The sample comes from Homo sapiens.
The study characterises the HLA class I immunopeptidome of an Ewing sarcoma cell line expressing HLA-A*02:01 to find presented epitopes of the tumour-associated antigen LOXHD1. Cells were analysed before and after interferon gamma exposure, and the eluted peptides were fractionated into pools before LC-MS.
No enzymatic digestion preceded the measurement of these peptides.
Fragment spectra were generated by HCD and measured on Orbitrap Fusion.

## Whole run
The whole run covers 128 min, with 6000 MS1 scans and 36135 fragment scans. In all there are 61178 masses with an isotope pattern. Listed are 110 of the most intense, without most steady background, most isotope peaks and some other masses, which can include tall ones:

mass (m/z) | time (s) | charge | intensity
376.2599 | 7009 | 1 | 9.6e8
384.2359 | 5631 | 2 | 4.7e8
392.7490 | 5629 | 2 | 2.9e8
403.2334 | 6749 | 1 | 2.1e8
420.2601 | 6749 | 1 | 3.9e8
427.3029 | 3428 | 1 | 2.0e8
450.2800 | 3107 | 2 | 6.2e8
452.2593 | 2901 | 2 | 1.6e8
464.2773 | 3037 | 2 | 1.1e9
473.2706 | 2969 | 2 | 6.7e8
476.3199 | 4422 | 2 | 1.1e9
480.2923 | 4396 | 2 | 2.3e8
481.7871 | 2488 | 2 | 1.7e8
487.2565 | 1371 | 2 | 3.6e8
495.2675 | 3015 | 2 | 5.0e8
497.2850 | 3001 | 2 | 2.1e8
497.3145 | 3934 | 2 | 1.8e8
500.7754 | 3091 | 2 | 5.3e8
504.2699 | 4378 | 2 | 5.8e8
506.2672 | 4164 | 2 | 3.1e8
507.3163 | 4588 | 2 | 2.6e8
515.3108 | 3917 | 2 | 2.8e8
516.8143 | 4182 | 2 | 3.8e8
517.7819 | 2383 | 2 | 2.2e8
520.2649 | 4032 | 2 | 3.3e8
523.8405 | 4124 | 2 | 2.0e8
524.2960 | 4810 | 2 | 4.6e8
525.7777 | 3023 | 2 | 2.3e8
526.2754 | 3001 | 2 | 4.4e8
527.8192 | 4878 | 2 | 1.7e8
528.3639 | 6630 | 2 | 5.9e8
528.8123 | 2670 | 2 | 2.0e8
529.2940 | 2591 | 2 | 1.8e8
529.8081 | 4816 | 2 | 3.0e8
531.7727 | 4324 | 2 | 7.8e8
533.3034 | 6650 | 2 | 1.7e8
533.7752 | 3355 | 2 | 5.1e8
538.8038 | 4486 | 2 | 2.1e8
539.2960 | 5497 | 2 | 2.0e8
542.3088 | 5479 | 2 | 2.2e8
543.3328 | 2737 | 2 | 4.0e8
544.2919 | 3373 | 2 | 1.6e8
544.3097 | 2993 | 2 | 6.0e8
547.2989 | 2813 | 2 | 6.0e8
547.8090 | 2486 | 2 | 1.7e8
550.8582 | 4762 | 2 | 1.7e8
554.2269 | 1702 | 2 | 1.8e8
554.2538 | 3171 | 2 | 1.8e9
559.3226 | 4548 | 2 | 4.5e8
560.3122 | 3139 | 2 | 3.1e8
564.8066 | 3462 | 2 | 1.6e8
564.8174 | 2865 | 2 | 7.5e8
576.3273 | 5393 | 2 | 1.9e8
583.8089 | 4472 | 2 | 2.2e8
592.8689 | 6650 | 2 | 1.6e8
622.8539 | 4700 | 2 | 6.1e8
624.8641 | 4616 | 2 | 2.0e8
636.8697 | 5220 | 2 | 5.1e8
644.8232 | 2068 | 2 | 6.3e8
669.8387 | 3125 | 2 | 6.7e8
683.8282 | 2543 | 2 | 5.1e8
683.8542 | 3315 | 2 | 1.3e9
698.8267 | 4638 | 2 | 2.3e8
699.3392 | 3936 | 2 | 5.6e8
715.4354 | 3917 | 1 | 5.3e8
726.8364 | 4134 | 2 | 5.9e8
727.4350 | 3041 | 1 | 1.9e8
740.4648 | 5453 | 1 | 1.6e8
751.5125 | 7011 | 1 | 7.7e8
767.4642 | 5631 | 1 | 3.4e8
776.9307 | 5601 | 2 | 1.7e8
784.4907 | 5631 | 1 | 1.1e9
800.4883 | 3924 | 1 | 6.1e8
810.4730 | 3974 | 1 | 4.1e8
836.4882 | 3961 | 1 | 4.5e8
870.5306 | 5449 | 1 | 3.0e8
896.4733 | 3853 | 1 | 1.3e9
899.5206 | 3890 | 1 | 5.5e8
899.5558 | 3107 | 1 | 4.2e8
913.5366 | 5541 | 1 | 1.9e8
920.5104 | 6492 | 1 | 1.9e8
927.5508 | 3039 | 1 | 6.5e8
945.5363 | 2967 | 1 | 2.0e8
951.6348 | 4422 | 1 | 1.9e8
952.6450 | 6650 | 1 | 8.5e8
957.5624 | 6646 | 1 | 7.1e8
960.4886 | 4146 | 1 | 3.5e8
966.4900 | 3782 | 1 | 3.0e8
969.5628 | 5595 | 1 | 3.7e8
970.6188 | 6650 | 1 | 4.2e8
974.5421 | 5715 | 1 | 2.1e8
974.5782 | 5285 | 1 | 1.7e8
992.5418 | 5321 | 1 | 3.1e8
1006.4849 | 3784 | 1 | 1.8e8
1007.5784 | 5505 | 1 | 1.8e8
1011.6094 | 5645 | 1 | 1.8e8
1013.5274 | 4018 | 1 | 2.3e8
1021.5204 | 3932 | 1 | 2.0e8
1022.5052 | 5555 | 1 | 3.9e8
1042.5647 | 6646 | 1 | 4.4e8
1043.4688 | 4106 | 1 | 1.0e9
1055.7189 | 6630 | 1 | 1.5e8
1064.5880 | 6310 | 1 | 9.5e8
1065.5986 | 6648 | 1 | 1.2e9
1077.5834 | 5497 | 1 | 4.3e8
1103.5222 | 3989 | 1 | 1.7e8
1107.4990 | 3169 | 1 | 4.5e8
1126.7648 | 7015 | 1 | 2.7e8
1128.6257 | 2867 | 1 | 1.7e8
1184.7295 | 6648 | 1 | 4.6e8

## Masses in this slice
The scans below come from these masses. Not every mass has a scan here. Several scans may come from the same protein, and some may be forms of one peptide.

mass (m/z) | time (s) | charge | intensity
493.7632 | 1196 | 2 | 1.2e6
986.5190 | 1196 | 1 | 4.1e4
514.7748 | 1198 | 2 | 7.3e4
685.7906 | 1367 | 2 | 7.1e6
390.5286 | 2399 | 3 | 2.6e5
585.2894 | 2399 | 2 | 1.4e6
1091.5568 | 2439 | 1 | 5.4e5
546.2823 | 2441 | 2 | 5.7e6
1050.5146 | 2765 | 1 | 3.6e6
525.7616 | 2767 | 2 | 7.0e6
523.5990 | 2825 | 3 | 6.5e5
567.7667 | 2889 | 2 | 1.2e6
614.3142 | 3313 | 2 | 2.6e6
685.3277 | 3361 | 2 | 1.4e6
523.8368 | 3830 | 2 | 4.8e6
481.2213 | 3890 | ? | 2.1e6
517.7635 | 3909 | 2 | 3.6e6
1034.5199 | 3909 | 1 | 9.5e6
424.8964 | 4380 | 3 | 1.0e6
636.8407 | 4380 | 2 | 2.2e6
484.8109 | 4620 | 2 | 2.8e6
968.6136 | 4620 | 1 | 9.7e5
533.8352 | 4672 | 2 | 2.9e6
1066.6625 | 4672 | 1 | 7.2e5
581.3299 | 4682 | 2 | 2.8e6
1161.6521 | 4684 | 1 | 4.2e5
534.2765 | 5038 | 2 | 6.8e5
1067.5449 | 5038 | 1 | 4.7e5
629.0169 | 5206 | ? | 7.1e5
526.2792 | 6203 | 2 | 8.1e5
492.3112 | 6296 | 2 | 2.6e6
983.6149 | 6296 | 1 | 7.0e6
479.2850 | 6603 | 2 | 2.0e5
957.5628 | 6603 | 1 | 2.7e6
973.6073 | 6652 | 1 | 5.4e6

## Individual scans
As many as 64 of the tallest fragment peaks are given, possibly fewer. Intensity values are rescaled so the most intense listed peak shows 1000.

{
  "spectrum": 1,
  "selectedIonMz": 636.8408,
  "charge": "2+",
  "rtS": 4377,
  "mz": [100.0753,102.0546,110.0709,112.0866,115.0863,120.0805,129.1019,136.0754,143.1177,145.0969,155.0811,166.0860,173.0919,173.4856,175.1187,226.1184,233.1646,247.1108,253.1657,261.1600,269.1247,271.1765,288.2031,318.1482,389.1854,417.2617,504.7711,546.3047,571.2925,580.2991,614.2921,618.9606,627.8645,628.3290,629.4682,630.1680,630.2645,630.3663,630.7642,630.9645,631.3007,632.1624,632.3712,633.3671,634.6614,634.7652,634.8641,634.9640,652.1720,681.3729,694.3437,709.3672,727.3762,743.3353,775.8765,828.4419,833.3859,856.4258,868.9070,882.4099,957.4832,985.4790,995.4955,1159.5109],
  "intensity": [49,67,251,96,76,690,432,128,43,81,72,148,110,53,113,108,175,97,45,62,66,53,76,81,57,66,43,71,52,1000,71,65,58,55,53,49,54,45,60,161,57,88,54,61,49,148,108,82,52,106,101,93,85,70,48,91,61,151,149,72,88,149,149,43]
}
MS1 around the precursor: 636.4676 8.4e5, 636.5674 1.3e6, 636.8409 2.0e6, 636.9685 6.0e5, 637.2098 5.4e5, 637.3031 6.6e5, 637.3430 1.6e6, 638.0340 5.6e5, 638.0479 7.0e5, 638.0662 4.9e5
Leading candidate: FLREYFERL
Reliability: 0.99
Also possible: n/a
Peak annotations: 102.05 is immonium E, 112.09 is immonium R-NH3, 120.08 is immonium F, 136.08 is immonium Y, 233.16 is a(2), 261.16 is b(2), 271.18 is y(2)-NH3, 288.20 is y(2), 417.26 is b(3), 546.30 is b(4), 571.29 is b(8)++, 628.33 is p-NH3++, 681.37 is a(5), 709.37 is b(5), 727.38 is y(5), 957.48 is a(7), 985.48 is b(7), 995.50 is y(7)-NH3

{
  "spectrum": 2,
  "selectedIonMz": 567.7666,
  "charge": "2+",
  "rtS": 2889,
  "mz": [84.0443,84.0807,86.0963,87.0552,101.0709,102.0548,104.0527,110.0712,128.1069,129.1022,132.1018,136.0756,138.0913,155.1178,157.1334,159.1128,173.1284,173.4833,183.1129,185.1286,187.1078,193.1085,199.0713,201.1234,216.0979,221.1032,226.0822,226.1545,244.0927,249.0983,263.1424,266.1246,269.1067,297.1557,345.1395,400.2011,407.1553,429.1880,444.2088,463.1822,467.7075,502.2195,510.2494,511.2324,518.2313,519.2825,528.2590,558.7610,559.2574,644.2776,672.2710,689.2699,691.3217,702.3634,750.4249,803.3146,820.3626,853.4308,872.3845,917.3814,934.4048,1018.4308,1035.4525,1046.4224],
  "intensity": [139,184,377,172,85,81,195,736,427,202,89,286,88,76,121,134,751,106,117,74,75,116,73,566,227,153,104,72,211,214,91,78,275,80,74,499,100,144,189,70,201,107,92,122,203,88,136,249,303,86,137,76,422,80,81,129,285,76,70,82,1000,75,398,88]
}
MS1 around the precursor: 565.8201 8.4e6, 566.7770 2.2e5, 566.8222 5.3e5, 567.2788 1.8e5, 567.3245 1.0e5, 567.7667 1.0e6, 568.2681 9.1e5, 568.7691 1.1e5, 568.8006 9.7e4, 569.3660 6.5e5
Leading candidate: VTNEYQHML
Reliability: 0.99
Also possible: n/a
Peak annotations: 84.04 is immonium E-H2O, 86.10 is immonium L/I, 87.06 is immonium N, 101.07 is immonium Q, 102.05 is immonium E, 104.05 is immonium M, 110.07 is immonium H, 132.10 is y(1), 136.08 is immonium Y, 173.13 is a(2), 183.11 is b(2)-H2O, 201.12 is b(2), 216.10 is int TN, 226.08 is int NE-H2O, 244.09 is int NE, 263.14 is y(2), 266.12 is int QH, 269.11 is int HM, 297.16 is b(3)-H2O, 345.14 is int TNE, 400.20 is y(3), 407.16 is int NEY, 429.19 is int YQH, 444.21 is b(4), 467.71 is y(7)++, 502.22 is b(8)++, 510.25 is y(4)-H2O, 511.23 is y(4)-NH3, 518.23 is y(8)++, 528.26 is y(4), 558.76 is p-H2O++, 559.26 is p-NH3++, 691.32 is y(5), 820.36 is y(6), 872.38 is b(7), 917.38 is y(7)-NH3, 934.40 is y(7), 1018.43 is y(8)-NH3, 1035.45 is y(8)

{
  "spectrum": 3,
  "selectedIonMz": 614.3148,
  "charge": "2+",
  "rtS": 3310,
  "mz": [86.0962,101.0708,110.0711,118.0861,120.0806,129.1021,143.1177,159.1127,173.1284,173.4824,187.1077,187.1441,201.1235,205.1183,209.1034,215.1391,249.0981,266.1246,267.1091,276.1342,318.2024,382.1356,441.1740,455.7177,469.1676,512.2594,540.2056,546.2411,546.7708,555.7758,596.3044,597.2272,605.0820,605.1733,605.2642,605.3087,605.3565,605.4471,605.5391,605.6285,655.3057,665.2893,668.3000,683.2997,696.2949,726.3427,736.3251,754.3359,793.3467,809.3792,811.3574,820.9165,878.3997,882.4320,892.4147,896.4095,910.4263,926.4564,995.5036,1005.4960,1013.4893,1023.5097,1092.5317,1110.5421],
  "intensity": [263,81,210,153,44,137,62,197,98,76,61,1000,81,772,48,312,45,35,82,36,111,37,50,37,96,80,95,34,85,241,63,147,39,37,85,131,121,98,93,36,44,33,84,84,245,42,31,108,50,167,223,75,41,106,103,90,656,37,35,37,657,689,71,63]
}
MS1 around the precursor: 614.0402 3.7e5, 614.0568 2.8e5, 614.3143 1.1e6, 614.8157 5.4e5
Leading candidate: TLSDEHAGVISV
Reliability: 0.99
Also possible: n/a
Peak annotations: 86.10 is immonium L/I, 110.07 is immonium H, 118.09 is y(1), 173.13 is int LS-CO, 187.11 is y(2)-H2O, 187.14 is a(2), 201.12 is int LS, 205.12 is y(2), 209.10 is int HA, 215.14 is b(2), 249.10 is int EH-H2O, 266.12 is int HAG, 267.11 is int EH, 318.20 is y(3), 382.14 is int DEH, 455.72 is b(9)++, 469.17 is int SDEH, 512.26 is b(10)++, 546.24 is b(5), 546.77 is b(11)-H2O++, 555.78 is b(11)++, 605.31 is p-H2O++, 655.31 is a(6), 665.29 is b(6)-H2O, 683.30 is b(6), 726.34 is a(7), 736.33 is b(7)-H2O, 754.34 is b(7), 793.35 is b(8)-H2O, 811.36 is b(8), 882.43 is a(9), 892.41 is b(9)-H2O, 910.43 is b(9), 926.46 is y(9), 1005.50 is b(10)-H2O, 1013.49 is y(10), 1023.51 is b(10), 1092.53 is b(11)-H2O, 1110.54 is b(11)

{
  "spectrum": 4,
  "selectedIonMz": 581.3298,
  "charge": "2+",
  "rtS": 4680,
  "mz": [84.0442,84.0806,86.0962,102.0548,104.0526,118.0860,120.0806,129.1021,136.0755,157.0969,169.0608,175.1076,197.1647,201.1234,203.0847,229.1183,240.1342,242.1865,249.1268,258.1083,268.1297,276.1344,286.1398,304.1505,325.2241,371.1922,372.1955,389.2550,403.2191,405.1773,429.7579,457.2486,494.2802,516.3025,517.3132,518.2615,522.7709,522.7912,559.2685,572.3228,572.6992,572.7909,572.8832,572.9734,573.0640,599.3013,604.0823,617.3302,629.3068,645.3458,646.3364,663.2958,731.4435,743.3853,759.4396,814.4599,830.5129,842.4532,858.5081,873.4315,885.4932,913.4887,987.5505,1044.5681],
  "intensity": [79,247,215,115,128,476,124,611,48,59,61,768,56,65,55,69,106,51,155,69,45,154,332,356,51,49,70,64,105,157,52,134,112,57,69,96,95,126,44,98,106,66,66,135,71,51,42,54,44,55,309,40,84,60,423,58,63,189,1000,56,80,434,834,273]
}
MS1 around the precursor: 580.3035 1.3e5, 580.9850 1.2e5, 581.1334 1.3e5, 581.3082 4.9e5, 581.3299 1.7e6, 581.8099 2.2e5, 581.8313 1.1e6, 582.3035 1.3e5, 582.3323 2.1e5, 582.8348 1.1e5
Leading candidate: KIFQELVEGV
Reliability: 0.99
Also possible: n/a
Peak annotations: 84.04 is immonium E-H2O, 84.08 is immonium K-NH3, 86.10 is immonium L/I, 102.05 is immonium E, 118.09 is y(1), 120.08 is immonium F, 157.10 is y(2)-H2O, 175.11 is y(2), 201.12 is int VE-CO, 229.12 is int VE, 242.19 is b(2), 258.11 is int QE, 276.13 is int FQ, 286.14 is y(3)-H2O, 304.15 is y(3), 371.19 is int QEL, 389.26 is b(3), 403.22 is y(4), 405.18 is int FQE, 429.76 is b(7)++, 494.28 is b(8)++, 516.30 is y(5), 517.31 is b(4), 518.26 is int IFQE, 522.79 is b(9)++, 572.32 is p-H2O++, 645.35 is y(6), 731.44 is a(6), 759.44 is b(6), 830.51 is a(7), 858.51 is b(7), 987.55 is b(8), 1044.57 is b(9)

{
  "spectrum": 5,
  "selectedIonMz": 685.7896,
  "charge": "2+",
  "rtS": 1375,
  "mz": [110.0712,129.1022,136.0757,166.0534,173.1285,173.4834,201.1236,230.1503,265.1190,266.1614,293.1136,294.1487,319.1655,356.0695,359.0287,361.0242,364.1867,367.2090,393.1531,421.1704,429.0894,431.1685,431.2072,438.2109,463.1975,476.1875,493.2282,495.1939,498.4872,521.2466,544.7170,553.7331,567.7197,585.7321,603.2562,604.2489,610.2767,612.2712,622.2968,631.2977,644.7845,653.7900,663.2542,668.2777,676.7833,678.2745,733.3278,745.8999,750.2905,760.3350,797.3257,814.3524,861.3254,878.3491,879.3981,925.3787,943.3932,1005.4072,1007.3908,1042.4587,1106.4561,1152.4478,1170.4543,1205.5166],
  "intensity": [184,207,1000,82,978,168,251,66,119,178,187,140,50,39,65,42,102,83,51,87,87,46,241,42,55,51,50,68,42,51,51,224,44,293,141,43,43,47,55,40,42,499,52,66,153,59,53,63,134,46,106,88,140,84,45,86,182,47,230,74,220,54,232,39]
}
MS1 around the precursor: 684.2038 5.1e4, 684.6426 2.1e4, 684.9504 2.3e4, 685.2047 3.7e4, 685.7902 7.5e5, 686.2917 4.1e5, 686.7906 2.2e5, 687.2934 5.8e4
Leading candidate: no confident match

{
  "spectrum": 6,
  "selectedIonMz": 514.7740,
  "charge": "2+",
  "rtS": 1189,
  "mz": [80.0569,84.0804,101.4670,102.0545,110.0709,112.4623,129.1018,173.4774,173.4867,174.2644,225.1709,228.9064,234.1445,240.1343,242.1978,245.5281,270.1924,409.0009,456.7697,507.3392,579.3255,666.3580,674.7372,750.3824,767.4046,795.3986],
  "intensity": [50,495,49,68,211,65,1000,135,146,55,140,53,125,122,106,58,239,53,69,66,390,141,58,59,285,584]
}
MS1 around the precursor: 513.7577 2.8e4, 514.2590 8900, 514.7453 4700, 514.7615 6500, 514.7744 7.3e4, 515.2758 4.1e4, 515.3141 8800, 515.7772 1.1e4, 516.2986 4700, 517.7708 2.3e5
Leading candidate: no confident match

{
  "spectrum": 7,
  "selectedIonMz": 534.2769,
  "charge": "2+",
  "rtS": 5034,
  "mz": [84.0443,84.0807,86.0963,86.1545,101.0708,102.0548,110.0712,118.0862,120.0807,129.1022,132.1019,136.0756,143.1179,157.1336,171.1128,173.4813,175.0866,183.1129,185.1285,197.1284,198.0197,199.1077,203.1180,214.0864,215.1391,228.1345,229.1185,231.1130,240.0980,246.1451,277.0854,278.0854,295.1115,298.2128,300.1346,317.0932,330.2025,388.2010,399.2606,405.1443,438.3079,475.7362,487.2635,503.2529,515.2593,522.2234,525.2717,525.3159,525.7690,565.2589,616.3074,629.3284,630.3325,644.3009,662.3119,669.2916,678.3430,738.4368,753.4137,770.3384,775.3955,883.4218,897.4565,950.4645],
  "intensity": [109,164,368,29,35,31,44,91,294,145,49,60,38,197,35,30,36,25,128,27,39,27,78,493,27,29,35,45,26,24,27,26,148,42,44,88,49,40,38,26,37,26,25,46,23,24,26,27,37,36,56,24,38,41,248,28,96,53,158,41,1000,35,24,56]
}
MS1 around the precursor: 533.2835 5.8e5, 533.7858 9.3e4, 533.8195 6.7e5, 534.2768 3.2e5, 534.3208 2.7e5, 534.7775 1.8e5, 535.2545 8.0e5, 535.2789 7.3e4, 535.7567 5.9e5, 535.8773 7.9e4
Leading candidate: ALLTFM(ox)EQV
Reliability: 0.99
Also possible: n/a
Peak annotations: 84.04 is immonium E-H2O, 86.10 is immonium L/I, 101.07 is immonium Q, 102.05 is immonium E, 118.09 is y(1), 120.08 is immonium F, 157.13 is a(2), 185.13 is b(2), 228.13 is y(2)-H2O, 229.12 is y(2)-NH3, 246.15 is y(2), 298.21 is b(3), 399.26 is b(4), 405.14 is int M(ox)EQ, 522.22 is y(4), 525.27 is p-H2O++, 669.29 is y(5), 770.34 is y(6), 883.42 is y(7), 950.46 is b(8)

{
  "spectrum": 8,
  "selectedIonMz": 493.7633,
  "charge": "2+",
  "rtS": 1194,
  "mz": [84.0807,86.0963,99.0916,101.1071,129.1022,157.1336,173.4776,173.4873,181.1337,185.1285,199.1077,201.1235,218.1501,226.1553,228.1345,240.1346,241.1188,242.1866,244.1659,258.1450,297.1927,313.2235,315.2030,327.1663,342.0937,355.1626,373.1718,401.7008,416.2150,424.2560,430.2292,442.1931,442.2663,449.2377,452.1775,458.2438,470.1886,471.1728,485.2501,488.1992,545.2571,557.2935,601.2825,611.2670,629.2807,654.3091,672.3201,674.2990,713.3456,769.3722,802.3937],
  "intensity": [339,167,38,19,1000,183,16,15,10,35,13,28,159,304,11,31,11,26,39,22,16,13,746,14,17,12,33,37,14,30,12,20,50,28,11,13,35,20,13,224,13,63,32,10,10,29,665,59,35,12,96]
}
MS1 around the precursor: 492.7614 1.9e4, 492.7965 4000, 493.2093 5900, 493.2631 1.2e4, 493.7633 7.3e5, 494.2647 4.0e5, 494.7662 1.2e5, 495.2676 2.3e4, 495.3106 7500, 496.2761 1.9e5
Leading candidate: ALKEDDPKA
Reliability: 0.99
Also possible: n/a
Peak annotations: 84.08 is immonium K-NH3, 86.10 is immonium L/I, 101.11 is immonium K, 157.13 is a(2), 185.13 is b(2), 201.12 is y(2)-NH3, 218.15 is y(2), 226.16 is int PK, 240.13 is int KE-H2O, 242.19 is int LK, 258.15 is int KE, 297.19 is y(3)-H2O, 313.22 is b(3), 315.20 is y(3), 355.16 is int KED-H2O, 373.17 is int KED, 401.70 is y(7)++, 424.26 is b(4)-H2O, 430.23 is y(4), 442.27 is b(4), 449.24 is b(8)++, 458.24 is y(8)++, 485.25 is p-NH3++, 488.20 is int KEDD, 545.26 is y(5), 557.29 is b(5), 654.31 is b(6)-H2O, 672.32 is b(6), 674.30 is y(6), 769.37 is b(7), 802.39 is y(7)

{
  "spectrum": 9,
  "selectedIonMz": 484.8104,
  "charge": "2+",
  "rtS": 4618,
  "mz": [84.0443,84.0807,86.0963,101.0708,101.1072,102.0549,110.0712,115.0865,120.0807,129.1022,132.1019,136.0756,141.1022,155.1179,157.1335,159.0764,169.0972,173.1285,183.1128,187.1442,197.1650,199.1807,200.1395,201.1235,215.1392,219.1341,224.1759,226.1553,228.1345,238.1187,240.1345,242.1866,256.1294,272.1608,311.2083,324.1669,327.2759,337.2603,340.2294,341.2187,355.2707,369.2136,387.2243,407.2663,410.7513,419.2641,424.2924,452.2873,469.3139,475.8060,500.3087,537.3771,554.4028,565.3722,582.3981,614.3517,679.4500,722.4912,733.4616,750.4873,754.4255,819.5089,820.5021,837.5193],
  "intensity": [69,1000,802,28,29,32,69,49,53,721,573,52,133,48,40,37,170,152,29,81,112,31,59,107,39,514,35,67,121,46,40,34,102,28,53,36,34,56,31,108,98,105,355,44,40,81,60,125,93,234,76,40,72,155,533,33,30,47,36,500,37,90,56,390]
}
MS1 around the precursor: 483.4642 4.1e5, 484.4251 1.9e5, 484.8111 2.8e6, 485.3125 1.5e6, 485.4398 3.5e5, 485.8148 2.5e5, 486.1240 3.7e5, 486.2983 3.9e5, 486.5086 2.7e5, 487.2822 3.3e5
Leading candidate: KLLNLPASL
Reliability: 0.99
Also possible: n/a
Peak annotations: 84.08 is immonium K-NH3, 86.10 is immonium L/I, 101.11 is a(1), 132.10 is y(1), 141.10 is int PA-CO, 159.08 is int AS, 169.10 is int PA, 200.14 is int LN-CO, 201.12 is y(2)-H2O, 219.13 is y(2), 224.18 is b(2)-H2O, 226.16 is b(4)-H2O++, 228.13 is int LN, 238.12 is int PAS-H2O, 242.19 is b(2), 256.13 is int PAS, 272.16 is y(3)-H2O, 327.28 is a(3), 337.26 is b(3)-H2O, 340.23 is b(6)++, 341.22 is int LLN, 355.27 is b(3), 369.21 is y(4)-H2O, 387.22 is y(4), 410.75 is b(8)-NH3++, 419.26 is b(8)++, 452.29 is b(4)-NH3, 469.31 is b(4), 475.81 is p-H2O++, 500.31 is y(5), 554.40 is a(5), 565.37 is b(5)-NH3, 582.40 is b(5), 614.35 is y(6), 679.45 is b(6), 722.49 is a(7), 733.46 is b(7)-NH3, 750.49 is b(7), 819.51 is b(8)-H2O, 837.52 is b(8)

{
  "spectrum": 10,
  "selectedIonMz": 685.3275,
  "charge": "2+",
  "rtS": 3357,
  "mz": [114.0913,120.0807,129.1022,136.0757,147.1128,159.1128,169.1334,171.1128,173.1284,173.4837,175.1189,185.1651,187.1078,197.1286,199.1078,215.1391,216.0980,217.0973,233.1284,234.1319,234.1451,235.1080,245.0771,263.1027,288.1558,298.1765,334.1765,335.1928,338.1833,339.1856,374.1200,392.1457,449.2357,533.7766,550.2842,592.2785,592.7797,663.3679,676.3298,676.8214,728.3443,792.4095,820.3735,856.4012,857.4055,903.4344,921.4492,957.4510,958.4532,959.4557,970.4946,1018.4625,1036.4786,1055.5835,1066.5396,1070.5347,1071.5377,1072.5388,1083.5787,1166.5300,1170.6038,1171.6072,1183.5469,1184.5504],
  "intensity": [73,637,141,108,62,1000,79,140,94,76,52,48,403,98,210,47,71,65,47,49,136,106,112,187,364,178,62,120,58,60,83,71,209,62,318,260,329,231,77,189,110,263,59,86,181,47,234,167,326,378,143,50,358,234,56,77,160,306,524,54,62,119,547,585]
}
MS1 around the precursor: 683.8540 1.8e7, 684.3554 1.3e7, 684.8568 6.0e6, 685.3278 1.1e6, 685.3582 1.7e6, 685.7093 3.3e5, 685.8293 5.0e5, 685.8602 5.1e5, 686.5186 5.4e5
Leading candidate: SVFDEELTNTSK
Reliability: 0.99
Also possible: n/a
Peak annotations: 120.08 is immonium F, 129.10 is y(1)-H2O, 147.11 is y(1), 159.11 is a(2), 187.11 is b(2), 197.13 is int LT-H2O, 215.14 is int LT, 216.10 is int TN, 234.15 is y(2), 235.11 is int FD-CO, 245.08 is int DE, 263.10 is int FD, 334.18 is b(3), 335.19 is y(3), 374.12 is int DEE, 392.15 is int FDE, 449.24 is y(4), 550.28 is y(5), 592.28 is y(10)++, 592.78 is y(10)++ 13C, 663.37 is y(6), 676.33 is p-H2O++, 676.82 is p-NH3++, 792.41 is y(7), 820.37 is b(7), 903.43 is y(8)-H2O, 921.45 is y(8), 1018.46 is y(9)-H2O, 1036.48 is y(9), 1166.53 is y(10)-NH3, 1183.55 is y(10), 1184.55 is y(10) 13C

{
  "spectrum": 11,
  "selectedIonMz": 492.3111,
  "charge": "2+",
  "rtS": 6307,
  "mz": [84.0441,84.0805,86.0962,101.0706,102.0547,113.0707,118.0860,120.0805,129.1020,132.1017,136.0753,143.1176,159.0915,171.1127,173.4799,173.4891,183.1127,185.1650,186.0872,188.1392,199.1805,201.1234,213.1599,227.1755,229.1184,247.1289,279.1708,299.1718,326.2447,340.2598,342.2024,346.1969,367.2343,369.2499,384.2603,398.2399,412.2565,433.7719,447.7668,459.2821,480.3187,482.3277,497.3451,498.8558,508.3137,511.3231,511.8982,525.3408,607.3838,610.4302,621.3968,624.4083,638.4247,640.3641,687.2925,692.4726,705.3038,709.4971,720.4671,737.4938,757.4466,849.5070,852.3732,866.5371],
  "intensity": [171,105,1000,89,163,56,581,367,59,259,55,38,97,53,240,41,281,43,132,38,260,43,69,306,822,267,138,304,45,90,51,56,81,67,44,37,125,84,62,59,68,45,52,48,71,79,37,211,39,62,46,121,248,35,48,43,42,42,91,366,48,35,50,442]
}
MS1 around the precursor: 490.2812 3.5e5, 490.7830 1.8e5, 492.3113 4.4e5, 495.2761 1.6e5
Leading candidate: LLLGQLVEV
Reliability: 0.99
Also possible: n/a
Peak annotations: 84.04 is immonium E-H2O, 86.10 is immonium L/I, 101.07 is immonium Q, 102.05 is immonium E, 118.09 is y(1), 143.12 is int LG-CO, 171.11 is int LG, 185.17 is int LV-CO, 186.09 is int GQ, 199.18 is a(2), 213.16 is int LV, 227.18 is b(2), 229.12 is y(2)-H2O, 247.13 is y(2), 299.17 is int LGQ, 340.26 is b(3), 342.20 is int LVE, 346.20 is y(3), 398.24 is int GQLV, 412.26 is int LLGQ, 459.28 is y(4), 497.35 is a(5), 508.31 is b(5)-NH3, 525.34 is b(5), 610.43 is a(6), 621.40 is b(6)-NH3, 638.42 is b(6), 709.50 is a(7), 720.47 is b(7)-NH3, 737.49 is b(7), 757.45 is y(7), 849.51 is b(8)-NH3, 866.54 is b(8)

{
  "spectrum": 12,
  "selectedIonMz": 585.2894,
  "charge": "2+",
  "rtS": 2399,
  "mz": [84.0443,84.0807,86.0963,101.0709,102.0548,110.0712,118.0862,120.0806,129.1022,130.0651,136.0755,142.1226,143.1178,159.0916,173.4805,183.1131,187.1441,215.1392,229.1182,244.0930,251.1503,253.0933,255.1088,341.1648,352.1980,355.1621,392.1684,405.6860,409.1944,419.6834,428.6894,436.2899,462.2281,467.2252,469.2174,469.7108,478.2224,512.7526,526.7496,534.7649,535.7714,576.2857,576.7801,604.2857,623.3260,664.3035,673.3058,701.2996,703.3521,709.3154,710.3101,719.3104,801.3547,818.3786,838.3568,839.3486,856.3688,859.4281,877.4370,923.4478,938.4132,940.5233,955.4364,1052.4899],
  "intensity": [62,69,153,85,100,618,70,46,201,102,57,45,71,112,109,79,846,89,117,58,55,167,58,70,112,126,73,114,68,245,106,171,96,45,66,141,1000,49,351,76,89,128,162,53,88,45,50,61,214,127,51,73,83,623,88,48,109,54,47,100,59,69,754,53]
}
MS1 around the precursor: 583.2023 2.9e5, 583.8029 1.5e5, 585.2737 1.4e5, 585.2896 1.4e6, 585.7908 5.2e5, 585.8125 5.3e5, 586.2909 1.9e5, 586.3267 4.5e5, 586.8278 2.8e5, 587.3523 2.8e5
Leading candidate: TLHDRWNEV
Reliability: 0.99
Also possible: n/a
Peak annotations: 84.04 is immonium E-H2O, 86.10 is immonium L/I, 102.05 is immonium E, 110.07 is immonium H, 118.09 is y(1), 159.09 is immonium W, 187.14 is a(2), 215.14 is b(2), 229.12 is y(2)-H2O, 244.09 is int NE, 251.15 is int LH, 253.09 is int HD, 352.20 is b(3), 409.19 is int HDR, 462.23 is b(7)++, 467.23 is b(4), 469.22 is y(7)-H2O++, 469.71 is y(7)-NH3++, 478.22 is y(7)++, 526.75 is b(8)++, 534.76 is y(8)++, 576.29 is p-H2O++, 576.78 is p-NH3++, 623.33 is b(5), 703.35 is y(5), 801.35 is y(6)-NH3, 818.38 is y(6), 923.45 is b(7), 938.41 is y(7)-NH3, 955.44 is y(7), 1052.49 is b(8)

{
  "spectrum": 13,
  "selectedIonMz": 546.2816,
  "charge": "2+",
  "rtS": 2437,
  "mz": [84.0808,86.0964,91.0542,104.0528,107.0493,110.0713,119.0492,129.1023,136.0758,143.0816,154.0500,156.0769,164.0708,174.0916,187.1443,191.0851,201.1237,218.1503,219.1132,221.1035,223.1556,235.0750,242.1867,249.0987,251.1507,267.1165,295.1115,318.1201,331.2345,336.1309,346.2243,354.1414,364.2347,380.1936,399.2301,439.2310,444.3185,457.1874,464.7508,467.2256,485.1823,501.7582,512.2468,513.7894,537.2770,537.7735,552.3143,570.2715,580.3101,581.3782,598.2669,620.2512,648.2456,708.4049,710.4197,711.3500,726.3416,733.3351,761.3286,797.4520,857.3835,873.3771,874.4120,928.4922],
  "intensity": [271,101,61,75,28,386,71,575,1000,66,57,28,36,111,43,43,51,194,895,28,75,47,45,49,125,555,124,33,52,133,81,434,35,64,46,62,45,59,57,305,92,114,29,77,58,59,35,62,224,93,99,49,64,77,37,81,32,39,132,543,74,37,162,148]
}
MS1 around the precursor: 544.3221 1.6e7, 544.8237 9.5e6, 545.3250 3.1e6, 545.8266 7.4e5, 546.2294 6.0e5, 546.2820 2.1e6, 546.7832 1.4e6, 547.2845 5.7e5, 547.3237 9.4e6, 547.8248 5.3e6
Leading candidate: YMSEHLLKA
Reliability: 0.99
Also possible: n/a
Peak annotations: 84.08 is immonium K-NH3, 86.10 is immonium L/I, 104.05 is immonium M, 110.07 is immonium H, 136.08 is immonium Y, 201.12 is y(2)-NH3, 218.15 is y(2), 223.16 is int HL-CO, 242.19 is int LK, 251.15 is int HL, 267.12 is a(2), 295.11 is b(2), 331.23 is y(3), 336.13 is int SEH-H2O, 354.14 is int SEH, 364.23 is int HLL, 380.19 is int EHL, 399.23 is y(7)++, 444.32 is y(4), 464.75 is y(8)++, 467.23 is int SEHL, 485.18 is int MSEH, 501.76 is b(8)++, 537.28 is p-H2O++, 537.77 is p-NH3++, 581.38 is y(5), 620.25 is a(5), 648.25 is b(5), 710.42 is y(6), 733.34 is a(6), 761.33 is b(6), 797.45 is y(7), 874.41 is b(7), 928.49 is y(8)

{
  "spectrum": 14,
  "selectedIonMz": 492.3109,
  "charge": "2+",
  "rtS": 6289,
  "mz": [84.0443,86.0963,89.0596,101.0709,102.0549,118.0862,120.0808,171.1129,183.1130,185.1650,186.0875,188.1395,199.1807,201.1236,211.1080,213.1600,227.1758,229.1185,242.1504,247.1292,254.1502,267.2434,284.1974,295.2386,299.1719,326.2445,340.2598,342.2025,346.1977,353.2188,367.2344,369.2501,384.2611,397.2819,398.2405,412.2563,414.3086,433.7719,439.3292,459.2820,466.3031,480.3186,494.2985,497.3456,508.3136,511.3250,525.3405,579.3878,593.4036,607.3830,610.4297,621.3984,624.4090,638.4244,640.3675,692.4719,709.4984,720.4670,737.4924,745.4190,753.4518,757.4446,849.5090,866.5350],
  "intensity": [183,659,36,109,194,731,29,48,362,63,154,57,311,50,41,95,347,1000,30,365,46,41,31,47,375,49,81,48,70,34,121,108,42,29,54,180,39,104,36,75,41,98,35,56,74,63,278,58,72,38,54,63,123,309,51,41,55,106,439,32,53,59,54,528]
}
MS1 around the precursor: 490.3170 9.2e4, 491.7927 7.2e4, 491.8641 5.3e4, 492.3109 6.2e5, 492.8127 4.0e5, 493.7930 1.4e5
Same precursor as scan 11 and at about the same time. Shared peaks include scan 11's b(6), b(7), b(8), y(1), y(2), y(3), y(4) and y(7).
Leading candidate: LLLGQLVEV
Reliability: 0.99
Also possible: n/a
Peak annotations: 84.04 is immonium E-H2O, 86.10 is immonium L/I, 101.07 is immonium Q, 102.05 is immonium E, 118.09 is y(1), 171.11 is int LG, 185.17 is int LV-CO, 186.09 is int GQ, 199.18 is a(2), 213.16 is int LV, 227.18 is b(2), 229.12 is y(2)-H2O, 242.15 is int QL, 247.13 is y(2), 284.20 is int LLG, 299.17 is int LGQ, 340.26 is b(3), 342.20 is int LVE, 346.20 is y(3), 397.28 is b(4), 398.24 is int GQLV, 412.26 is int LLGQ, 459.28 is y(4), 497.35 is a(5), 508.31 is b(5)-NH3, 525.34 is b(5), 610.43 is a(6), 621.40 is b(6)-NH3, 638.42 is b(6), 709.50 is a(7), 720.47 is b(7)-NH3, 737.49 is b(7), 757.44 is y(7), 849.51 is b(8)-NH3, 866.54 is b(8)

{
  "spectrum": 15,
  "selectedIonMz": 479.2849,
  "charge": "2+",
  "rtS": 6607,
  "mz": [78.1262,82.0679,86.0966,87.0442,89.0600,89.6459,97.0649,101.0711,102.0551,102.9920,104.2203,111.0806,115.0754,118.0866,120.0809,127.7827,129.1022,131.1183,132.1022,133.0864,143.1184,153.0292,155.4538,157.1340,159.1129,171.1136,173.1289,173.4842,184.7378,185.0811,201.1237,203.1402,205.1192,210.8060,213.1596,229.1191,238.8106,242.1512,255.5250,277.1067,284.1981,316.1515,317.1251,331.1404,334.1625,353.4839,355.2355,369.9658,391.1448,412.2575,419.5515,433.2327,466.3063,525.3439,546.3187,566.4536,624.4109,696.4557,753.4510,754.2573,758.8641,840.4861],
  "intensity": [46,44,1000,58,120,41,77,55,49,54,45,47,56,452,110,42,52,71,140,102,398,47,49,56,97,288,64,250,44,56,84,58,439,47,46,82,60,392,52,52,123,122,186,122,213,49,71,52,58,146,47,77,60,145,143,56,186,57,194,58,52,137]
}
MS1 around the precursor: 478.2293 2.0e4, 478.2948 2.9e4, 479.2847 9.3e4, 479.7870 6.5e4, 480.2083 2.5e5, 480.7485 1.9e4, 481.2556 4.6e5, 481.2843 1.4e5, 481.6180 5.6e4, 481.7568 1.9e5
Leading candidate: GILQLVESV
Reliability: 0.99
Also possible: n/a
Peak annotations: 86.10 is immonium L/I, 101.07 is immonium Q, 102.06 is immonium E, 118.09 is y(1), 143.12 is a(2), 171.11 is b(2), 201.12 is int VE-CO, 205.12 is y(2), 213.16 is int LV, 229.12 is int VE, 242.15 is int LQ, 284.20 is b(3), 316.15 is y(3)-H2O, 334.16 is y(3), 355.24 is int ILQ, 412.26 is b(4), 433.23 is y(4), 525.34 is b(5), 546.32 is y(5), 624.41 is b(6), 753.45 is b(7), 840.49 is b(8)

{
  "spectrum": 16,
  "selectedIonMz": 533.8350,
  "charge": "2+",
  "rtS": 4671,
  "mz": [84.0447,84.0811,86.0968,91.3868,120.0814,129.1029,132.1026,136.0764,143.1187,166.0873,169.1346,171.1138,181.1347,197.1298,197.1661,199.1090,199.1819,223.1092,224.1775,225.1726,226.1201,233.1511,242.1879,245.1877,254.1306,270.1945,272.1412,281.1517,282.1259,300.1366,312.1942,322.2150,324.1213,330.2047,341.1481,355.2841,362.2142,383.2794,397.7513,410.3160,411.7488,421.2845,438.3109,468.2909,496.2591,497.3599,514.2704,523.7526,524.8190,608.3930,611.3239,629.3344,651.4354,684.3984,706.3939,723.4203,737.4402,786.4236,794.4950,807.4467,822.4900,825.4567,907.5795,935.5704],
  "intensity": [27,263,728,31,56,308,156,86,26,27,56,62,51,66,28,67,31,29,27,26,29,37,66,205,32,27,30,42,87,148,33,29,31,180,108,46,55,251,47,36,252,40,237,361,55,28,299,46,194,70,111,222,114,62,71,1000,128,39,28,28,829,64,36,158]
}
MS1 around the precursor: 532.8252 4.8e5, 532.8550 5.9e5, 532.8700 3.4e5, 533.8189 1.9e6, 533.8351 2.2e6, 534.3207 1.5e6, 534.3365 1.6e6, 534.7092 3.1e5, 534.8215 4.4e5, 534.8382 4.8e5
Leading candidate: RILPQDVIL
Reliability: 0.99
Also possible: n/a
Peak annotations: 84.04 is immonium Q-NH3, 86.10 is immonium L/I, 132.10 is y(1), 226.12 is int PQ, 245.19 is y(2), 270.19 is b(2), 341.15 is int PQD, 355.28 is a(3), 362.21 is b(6)++, 383.28 is b(3), 411.75 is b(7)++, 468.29 is b(8)++, 608.39 is b(5), 684.40 is y(6), 706.39 is b(6)-NH3, 723.42 is b(6), 794.50 is a(7), 822.49 is b(7), 907.58 is a(8), 935.57 is b(8)

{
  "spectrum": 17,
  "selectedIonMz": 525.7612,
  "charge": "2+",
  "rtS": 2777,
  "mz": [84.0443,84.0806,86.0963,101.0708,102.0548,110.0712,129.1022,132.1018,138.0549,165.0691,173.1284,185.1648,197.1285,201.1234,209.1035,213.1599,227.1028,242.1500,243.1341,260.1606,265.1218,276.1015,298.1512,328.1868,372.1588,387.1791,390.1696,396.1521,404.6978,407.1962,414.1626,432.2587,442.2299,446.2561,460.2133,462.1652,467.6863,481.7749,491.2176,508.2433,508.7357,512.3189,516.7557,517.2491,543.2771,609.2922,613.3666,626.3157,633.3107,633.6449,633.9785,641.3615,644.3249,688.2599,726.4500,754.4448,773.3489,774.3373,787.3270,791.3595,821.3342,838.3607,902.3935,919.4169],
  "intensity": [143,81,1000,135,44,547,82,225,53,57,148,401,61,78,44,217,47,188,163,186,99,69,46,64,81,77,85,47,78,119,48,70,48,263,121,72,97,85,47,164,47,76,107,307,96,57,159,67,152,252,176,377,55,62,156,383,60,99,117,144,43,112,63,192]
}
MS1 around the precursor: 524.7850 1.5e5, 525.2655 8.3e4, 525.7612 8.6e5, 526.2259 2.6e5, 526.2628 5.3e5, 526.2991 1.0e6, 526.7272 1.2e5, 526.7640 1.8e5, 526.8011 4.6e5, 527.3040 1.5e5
Leading candidate: IVDNTTM(ox)QL
Reliability: 0.99
Also possible: n/a
Peak annotations: 84.04 is immonium Q-NH3, 86.10 is immonium L/I, 101.07 is immonium Q, 132.10 is y(1), 185.16 is a(2), 213.16 is b(2), 242.15 is y(2)-H2O, 243.13 is y(2)-NH3, 260.16 is y(2), 276.10 is int M(ox)Q, 328.19 is b(3), 390.17 is y(3)-NH3, 407.20 is y(3), 442.23 is b(4), 491.22 is y(4)-NH3, 508.24 is y(4), 516.76 is p-H2O++, 517.25 is p-NH3++, 543.28 is b(5), 609.29 is y(5), 626.32 is b(6)-H2O, 644.32 is b(6), 773.35 is b(7)-H2O, 774.34 is b(7)-NH3, 791.36 is b(7), 821.33 is y(7)-NH3, 838.36 is y(7), 902.39 is b(8)-NH3, 919.42 is b(8)

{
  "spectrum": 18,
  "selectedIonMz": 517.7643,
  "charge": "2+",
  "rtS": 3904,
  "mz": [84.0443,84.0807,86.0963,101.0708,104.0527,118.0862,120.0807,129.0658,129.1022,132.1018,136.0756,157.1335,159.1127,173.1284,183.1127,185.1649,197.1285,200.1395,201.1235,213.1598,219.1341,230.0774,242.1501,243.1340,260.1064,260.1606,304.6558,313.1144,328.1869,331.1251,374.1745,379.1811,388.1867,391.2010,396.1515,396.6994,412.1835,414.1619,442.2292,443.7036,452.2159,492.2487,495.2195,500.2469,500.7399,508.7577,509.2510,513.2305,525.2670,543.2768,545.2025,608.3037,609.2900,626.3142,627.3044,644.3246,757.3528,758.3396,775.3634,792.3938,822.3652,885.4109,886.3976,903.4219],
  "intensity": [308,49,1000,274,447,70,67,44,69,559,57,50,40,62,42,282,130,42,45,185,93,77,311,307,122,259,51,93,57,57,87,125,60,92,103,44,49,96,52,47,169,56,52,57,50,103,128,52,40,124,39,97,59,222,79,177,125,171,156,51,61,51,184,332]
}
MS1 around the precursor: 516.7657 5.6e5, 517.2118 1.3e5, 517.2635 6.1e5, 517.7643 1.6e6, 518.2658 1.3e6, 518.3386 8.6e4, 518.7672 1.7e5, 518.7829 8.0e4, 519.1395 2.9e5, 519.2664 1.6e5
Against scan 17, the neutral mass is about 15.99 Da lighter. Shared peaks include scan 17's b(2), b(3), b(4), b(5), b(6), y(1) and y(2). Moved by the same mass: scan 17's b(7) to 775.36, b(8) to 903.42, y(3) to 391.20, y(4) to 492.25, y(7) to 822.37.
Leading candidate: IVDNTTMQL
Reliability: 0.99
Also possible: n/a
Peak annotations: 84.04 is immonium Q-NH3, 86.10 is immonium L/I, 101.07 is immonium Q, 104.05 is immonium M, 132.10 is y(1), 185.16 is a(2), 213.16 is b(2), 230.08 is int DN, 242.15 is y(2)-H2O, 243.13 is y(2)-NH3, 260.11 is int MQ, 260.16 is y(2), 313.11 is int DNT-H2O, 328.19 is b(3), 331.13 is int DNT, 374.17 is y(3)-NH3, 391.20 is y(3), 442.23 is b(4), 492.25 is y(4), 508.76 is p-H2O++, 509.25 is p-NH3++, 525.27 is b(5)-H2O, 543.28 is b(5), 626.31 is b(6)-H2O, 627.30 is b(6)-NH3, 644.32 is b(6), 757.35 is b(7)-H2O, 758.34 is b(7)-NH3, 775.36 is b(7), 822.37 is y(7), 885.41 is b(8)-H2O, 886.40 is b(8)-NH3, 903.42 is b(8)

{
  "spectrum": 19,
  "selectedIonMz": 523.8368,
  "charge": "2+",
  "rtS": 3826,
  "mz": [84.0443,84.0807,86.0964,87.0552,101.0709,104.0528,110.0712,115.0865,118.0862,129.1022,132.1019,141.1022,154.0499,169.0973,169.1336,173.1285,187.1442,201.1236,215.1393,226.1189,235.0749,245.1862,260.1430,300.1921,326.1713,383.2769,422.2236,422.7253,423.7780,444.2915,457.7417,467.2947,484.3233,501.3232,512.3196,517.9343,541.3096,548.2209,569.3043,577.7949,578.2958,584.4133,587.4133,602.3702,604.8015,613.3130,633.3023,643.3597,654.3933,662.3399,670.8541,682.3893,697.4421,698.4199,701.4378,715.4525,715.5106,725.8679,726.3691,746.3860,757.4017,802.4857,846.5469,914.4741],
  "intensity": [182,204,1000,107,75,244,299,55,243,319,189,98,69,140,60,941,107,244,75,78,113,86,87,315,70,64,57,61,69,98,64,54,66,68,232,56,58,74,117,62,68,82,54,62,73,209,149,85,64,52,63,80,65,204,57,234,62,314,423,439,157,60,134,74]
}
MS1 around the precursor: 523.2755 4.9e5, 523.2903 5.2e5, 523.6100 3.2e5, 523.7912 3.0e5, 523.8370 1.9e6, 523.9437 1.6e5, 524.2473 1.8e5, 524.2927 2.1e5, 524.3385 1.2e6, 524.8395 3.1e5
Leading candidate: SLMKKITLL
Reliability: 0.99
Also possible: n/a
Peak annotations: 84.08 is immonium K-NH3, 86.10 is immonium L/I, 104.05 is immonium M, 132.10 is y(1), 173.13 is a(2), 201.12 is b(2), 245.19 is y(2), 423.78 is y(7)++, 501.32 is int LMKK, 587.41 is y(5), 701.44 is b(6), 715.51 is y(6), 802.49 is b(7), 846.55 is y(7)
Likely interfering peptide: RM(ox)LSELPAL (2+), giving 300.19 is y(3), 633.30 is b(5), 746.39 is b(6), 914.47 is b(8)

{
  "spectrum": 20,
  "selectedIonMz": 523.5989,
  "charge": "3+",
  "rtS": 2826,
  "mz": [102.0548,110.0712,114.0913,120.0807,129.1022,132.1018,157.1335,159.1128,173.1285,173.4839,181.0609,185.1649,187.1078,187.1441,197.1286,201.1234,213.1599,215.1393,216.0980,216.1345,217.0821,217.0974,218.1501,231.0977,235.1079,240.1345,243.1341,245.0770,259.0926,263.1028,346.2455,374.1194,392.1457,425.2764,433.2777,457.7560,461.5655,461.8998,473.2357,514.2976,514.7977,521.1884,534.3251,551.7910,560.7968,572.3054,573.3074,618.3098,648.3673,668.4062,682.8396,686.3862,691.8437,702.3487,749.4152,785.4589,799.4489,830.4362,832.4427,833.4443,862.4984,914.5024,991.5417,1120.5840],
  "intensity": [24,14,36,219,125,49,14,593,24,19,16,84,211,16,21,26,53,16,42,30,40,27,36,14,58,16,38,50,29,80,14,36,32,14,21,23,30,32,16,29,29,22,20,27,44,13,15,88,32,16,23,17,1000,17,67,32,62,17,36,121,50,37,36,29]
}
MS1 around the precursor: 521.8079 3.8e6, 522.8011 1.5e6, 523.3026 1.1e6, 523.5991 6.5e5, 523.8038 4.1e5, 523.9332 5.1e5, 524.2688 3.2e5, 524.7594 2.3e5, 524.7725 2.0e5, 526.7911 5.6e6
Compared with scan 10, the neutral mass is about 199.13 Da heavier. Shared peaks include scan 10's b(2). Shifted by that mass: scan 10's y(1) to 346.25 (y(3) here), y(2) to 433.28 (y(4) here), y(3) to 534.33 (y(5) here), y(4) to 648.37 (y(6) here), y(5) to 749.42 (y(7) here).
Leading candidate: SVFDEELTNTSKKA
Reliability: 0.99
Also possible: n/a
Peak annotations: 102.05 is immonium E, 120.08 is immonium F, 159.11 is a(2), 187.11 is b(2), 187.14 is int LT-CO, 197.13 is int LT-H2O, 201.12 is y(2)-NH3, 215.14 is int LT, 216.10 is int TN, 216.13 is int SK, 217.08 is int DE-CO, 218.15 is y(2), 231.10 is int EE-CO, 235.11 is int FD-CO, 243.13 is int EL, 245.08 is int DE, 259.09 is int EE, 263.10 is int FD, 346.25 is y(3), 374.12 is int DEE, 392.15 is int FDE, 433.28 is y(4), 461.57 is y(12)+++, 461.90 is y(12)+++ 13C, 521.19 is int FDEE, 534.33 is y(5), 551.79 is y(10)-H2O++, 560.80 is y(10)++, 618.31 is y(11)++, 648.37 is y(6), 682.84 is y(12)-H2O++, 691.84 is y(12)++, 749.42 is y(7), 862.50 is y(8), 991.54 is y(9), 1120.58 is y(10)

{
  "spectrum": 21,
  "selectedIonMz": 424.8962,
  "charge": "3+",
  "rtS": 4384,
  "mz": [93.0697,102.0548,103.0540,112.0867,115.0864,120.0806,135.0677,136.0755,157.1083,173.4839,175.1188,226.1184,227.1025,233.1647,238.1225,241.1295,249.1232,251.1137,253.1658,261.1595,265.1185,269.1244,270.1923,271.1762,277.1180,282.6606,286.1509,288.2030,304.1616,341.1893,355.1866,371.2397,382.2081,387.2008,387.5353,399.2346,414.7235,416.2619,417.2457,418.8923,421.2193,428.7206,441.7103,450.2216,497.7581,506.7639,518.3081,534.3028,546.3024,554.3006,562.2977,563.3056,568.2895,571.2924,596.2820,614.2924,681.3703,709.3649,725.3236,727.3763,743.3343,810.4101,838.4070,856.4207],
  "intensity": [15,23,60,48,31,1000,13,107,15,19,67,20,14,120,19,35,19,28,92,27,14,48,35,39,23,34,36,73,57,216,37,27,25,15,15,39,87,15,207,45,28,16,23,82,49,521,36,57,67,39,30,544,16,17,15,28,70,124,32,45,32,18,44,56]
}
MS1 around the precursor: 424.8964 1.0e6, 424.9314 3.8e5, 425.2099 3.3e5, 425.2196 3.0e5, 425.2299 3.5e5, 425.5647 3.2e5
Same neutral mass as scan 1, in a different charge state and at about the same time. Recurring here: scan 1's b(2), b(4), b(5), b(8)++, y(2) and y(5).
Leading candidate: FLREYFERL
Reliability: 0.99
Also possible: n/a
Peak annotations: 102.05 is immonium E, 112.09 is immonium R-NH3, 120.08 is immonium F, 136.08 is immonium Y, 233.16 is a(2), 249.12 is int FE-CO, 261.16 is b(2), 270.19 is y(2)-H2O, 271.18 is y(2)-NH3, 277.12 is int FE, 282.66 is y(4)++, 286.15 is int RE, 288.20 is y(2), 355.19 is b(5)++, 399.23 is y(3)-H2O, 417.25 is y(3), 418.89 is p-H2O+++, 428.72 is b(6)++, 497.76 is y(7)-H2O++, 506.76 is y(7)++, 518.31 is a(4), 546.30 is b(4), 554.30 is y(8)-H2O++, 562.30 is int LREY, 563.31 is y(8)++, 571.29 is b(8)++, 596.28 is int REYF, 681.37 is a(5), 709.36 is b(5), 727.38 is y(5), 838.41 is y(6)-H2O

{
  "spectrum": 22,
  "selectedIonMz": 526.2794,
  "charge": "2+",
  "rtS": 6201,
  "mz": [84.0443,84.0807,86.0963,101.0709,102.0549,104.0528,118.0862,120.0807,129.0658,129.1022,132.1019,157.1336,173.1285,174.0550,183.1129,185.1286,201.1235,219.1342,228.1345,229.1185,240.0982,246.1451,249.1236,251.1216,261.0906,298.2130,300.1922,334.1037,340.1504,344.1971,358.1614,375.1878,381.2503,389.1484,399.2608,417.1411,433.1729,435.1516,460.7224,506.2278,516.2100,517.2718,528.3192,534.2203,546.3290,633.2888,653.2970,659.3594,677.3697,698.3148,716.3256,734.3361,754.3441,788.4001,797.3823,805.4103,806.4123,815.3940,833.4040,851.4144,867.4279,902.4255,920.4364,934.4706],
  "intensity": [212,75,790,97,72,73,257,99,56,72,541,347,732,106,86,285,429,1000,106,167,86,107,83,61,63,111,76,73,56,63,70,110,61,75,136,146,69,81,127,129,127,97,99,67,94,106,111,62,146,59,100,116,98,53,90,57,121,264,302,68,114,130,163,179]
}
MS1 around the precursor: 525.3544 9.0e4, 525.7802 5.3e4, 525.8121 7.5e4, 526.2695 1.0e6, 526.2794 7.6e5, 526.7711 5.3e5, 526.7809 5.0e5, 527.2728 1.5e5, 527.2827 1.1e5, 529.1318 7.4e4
Compared with scan 7, the neutral mass is about 15.99 Da lighter. The peaks in common include scan 7's b(2), b(3), b(4), y(1) and y(2). Moved by the same mass: that scan's b(8) to 934.47, y(4) to 506.23, y(5) to 653.30, y(6) to 754.34, y(7) to 867.43.
Leading candidate: ALLTFMEQV
Reliability: 0.99
Also possible: n/a
Peak annotations: 84.04 is immonium E-H2O, 86.10 is immonium L/I, 101.07 is immonium Q, 102.05 is immonium E, 104.05 is immonium M, 118.09 is y(1), 120.08 is immonium F, 157.13 is a(2), 185.13 is b(2), 228.13 is y(2)-H2O, 229.12 is y(2)-NH3, 246.15 is y(2), 298.21 is b(3), 358.16 is y(3)-NH3, 375.19 is y(3), 381.25 is b(4)-H2O, 389.15 is int MEQ, 399.26 is b(4), 506.23 is y(4), 517.27 is p-H2O++, 528.32 is b(5)-H2O, 546.33 is b(5), 653.30 is y(5), 659.36 is b(6)-H2O, 677.37 is b(6), 754.34 is y(6), 788.40 is b(7)-H2O, 806.41 is b(7), 867.43 is y(7), 934.47 is b(8)

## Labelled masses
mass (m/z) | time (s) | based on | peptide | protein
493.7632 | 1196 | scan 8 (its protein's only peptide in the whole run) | ALKEDDPKA | COPS2 (rests on one peptide)
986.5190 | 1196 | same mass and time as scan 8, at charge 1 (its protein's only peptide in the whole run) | ALKEDDPKA | COPS2 (rests on one peptide)
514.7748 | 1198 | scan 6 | no label | -
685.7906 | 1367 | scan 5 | no label | -
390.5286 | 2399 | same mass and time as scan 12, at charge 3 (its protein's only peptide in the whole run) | TLHDRWNEV | KIF13A (rests on one peptide)
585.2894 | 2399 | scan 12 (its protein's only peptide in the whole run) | TLHDRWNEV | KIF13A (rests on one peptide)
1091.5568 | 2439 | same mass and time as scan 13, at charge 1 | YMSEHLLKA | PLK1
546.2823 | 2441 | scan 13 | YMSEHLLKA | PLK1
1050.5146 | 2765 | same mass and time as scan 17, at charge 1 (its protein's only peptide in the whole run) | IVDNTTM(ox)QL | IDH3G (rests on one peptide)
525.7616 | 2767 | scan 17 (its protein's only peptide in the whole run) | IVDNTTM(ox)QL | IDH3G (rests on one peptide)
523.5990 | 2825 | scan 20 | SVFDEELTNTSKKA | DDX27
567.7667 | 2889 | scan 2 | VTNEYQHML | ARMCX3
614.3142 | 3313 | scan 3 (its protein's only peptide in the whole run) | TLSDEHAGVISV | LAMTOR5 (rests on one peptide)
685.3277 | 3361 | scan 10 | SVFDEELTNTSK | DDX27
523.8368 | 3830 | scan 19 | SLMKKITLL | PLK1
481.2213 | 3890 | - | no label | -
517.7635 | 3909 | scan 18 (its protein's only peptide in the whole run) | IVDNTTMQL | IDH3G (rests on one peptide)
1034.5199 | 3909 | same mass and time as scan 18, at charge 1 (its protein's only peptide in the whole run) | IVDNTTMQL | IDH3G (rests on one peptide)
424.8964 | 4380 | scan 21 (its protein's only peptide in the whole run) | FLREYFERL | PRKAR1A (rests on one peptide)
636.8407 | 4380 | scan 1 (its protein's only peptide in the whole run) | FLREYFERL | PRKAR1A (rests on one peptide)
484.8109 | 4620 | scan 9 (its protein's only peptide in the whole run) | KLLNLPASL | TRAPPC9 (rests on one peptide)
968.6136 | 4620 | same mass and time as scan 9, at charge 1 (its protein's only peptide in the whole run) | KLLNLPASL | TRAPPC9 (rests on one peptide)
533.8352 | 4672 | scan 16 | RILPQDVIL | DDX27
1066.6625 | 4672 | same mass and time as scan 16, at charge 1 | RILPQDVIL | DDX27
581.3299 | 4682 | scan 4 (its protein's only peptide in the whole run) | KIFQELVEGV | EIF2AK1 (rests on one peptide)
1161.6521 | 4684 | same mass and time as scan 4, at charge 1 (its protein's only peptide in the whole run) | KIFQELVEGV | EIF2AK1 (rests on one peptide)
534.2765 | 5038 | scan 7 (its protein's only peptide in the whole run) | ALLTFM(ox)EQV | AEBP1 (rests on one peptide)
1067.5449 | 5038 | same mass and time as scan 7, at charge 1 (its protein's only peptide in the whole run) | ALLTFM(ox)EQV | AEBP1 (rests on one peptide)
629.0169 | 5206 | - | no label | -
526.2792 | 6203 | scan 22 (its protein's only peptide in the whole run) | ALLTFMEQV | AEBP1 (rests on one peptide)
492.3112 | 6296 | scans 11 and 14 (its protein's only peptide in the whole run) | LLLGQLVEV | ABCB8 (rests on one peptide)
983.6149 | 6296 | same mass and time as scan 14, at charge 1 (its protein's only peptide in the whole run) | LLLGQLVEV | ABCB8 (rests on one peptide)
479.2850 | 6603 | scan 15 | GILQLVESV | RNH1
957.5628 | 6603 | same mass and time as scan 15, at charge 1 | GILQLVESV | RNH1
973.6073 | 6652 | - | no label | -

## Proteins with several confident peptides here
- Scans 10, 16 and 20: 3 peptides of Probable ATP-dependent RNA helicase DDX27 (DDX27, Q96GQ7). These scans cover residues 558-566 and 715-728 of its 765 residues.
- Scans 13 and 19: 2 peptides of Serine/threonine-protein kinase PLK1 (PLK1, P53350). These scans cover residues 471-479 and 485-493 of its 603 residues.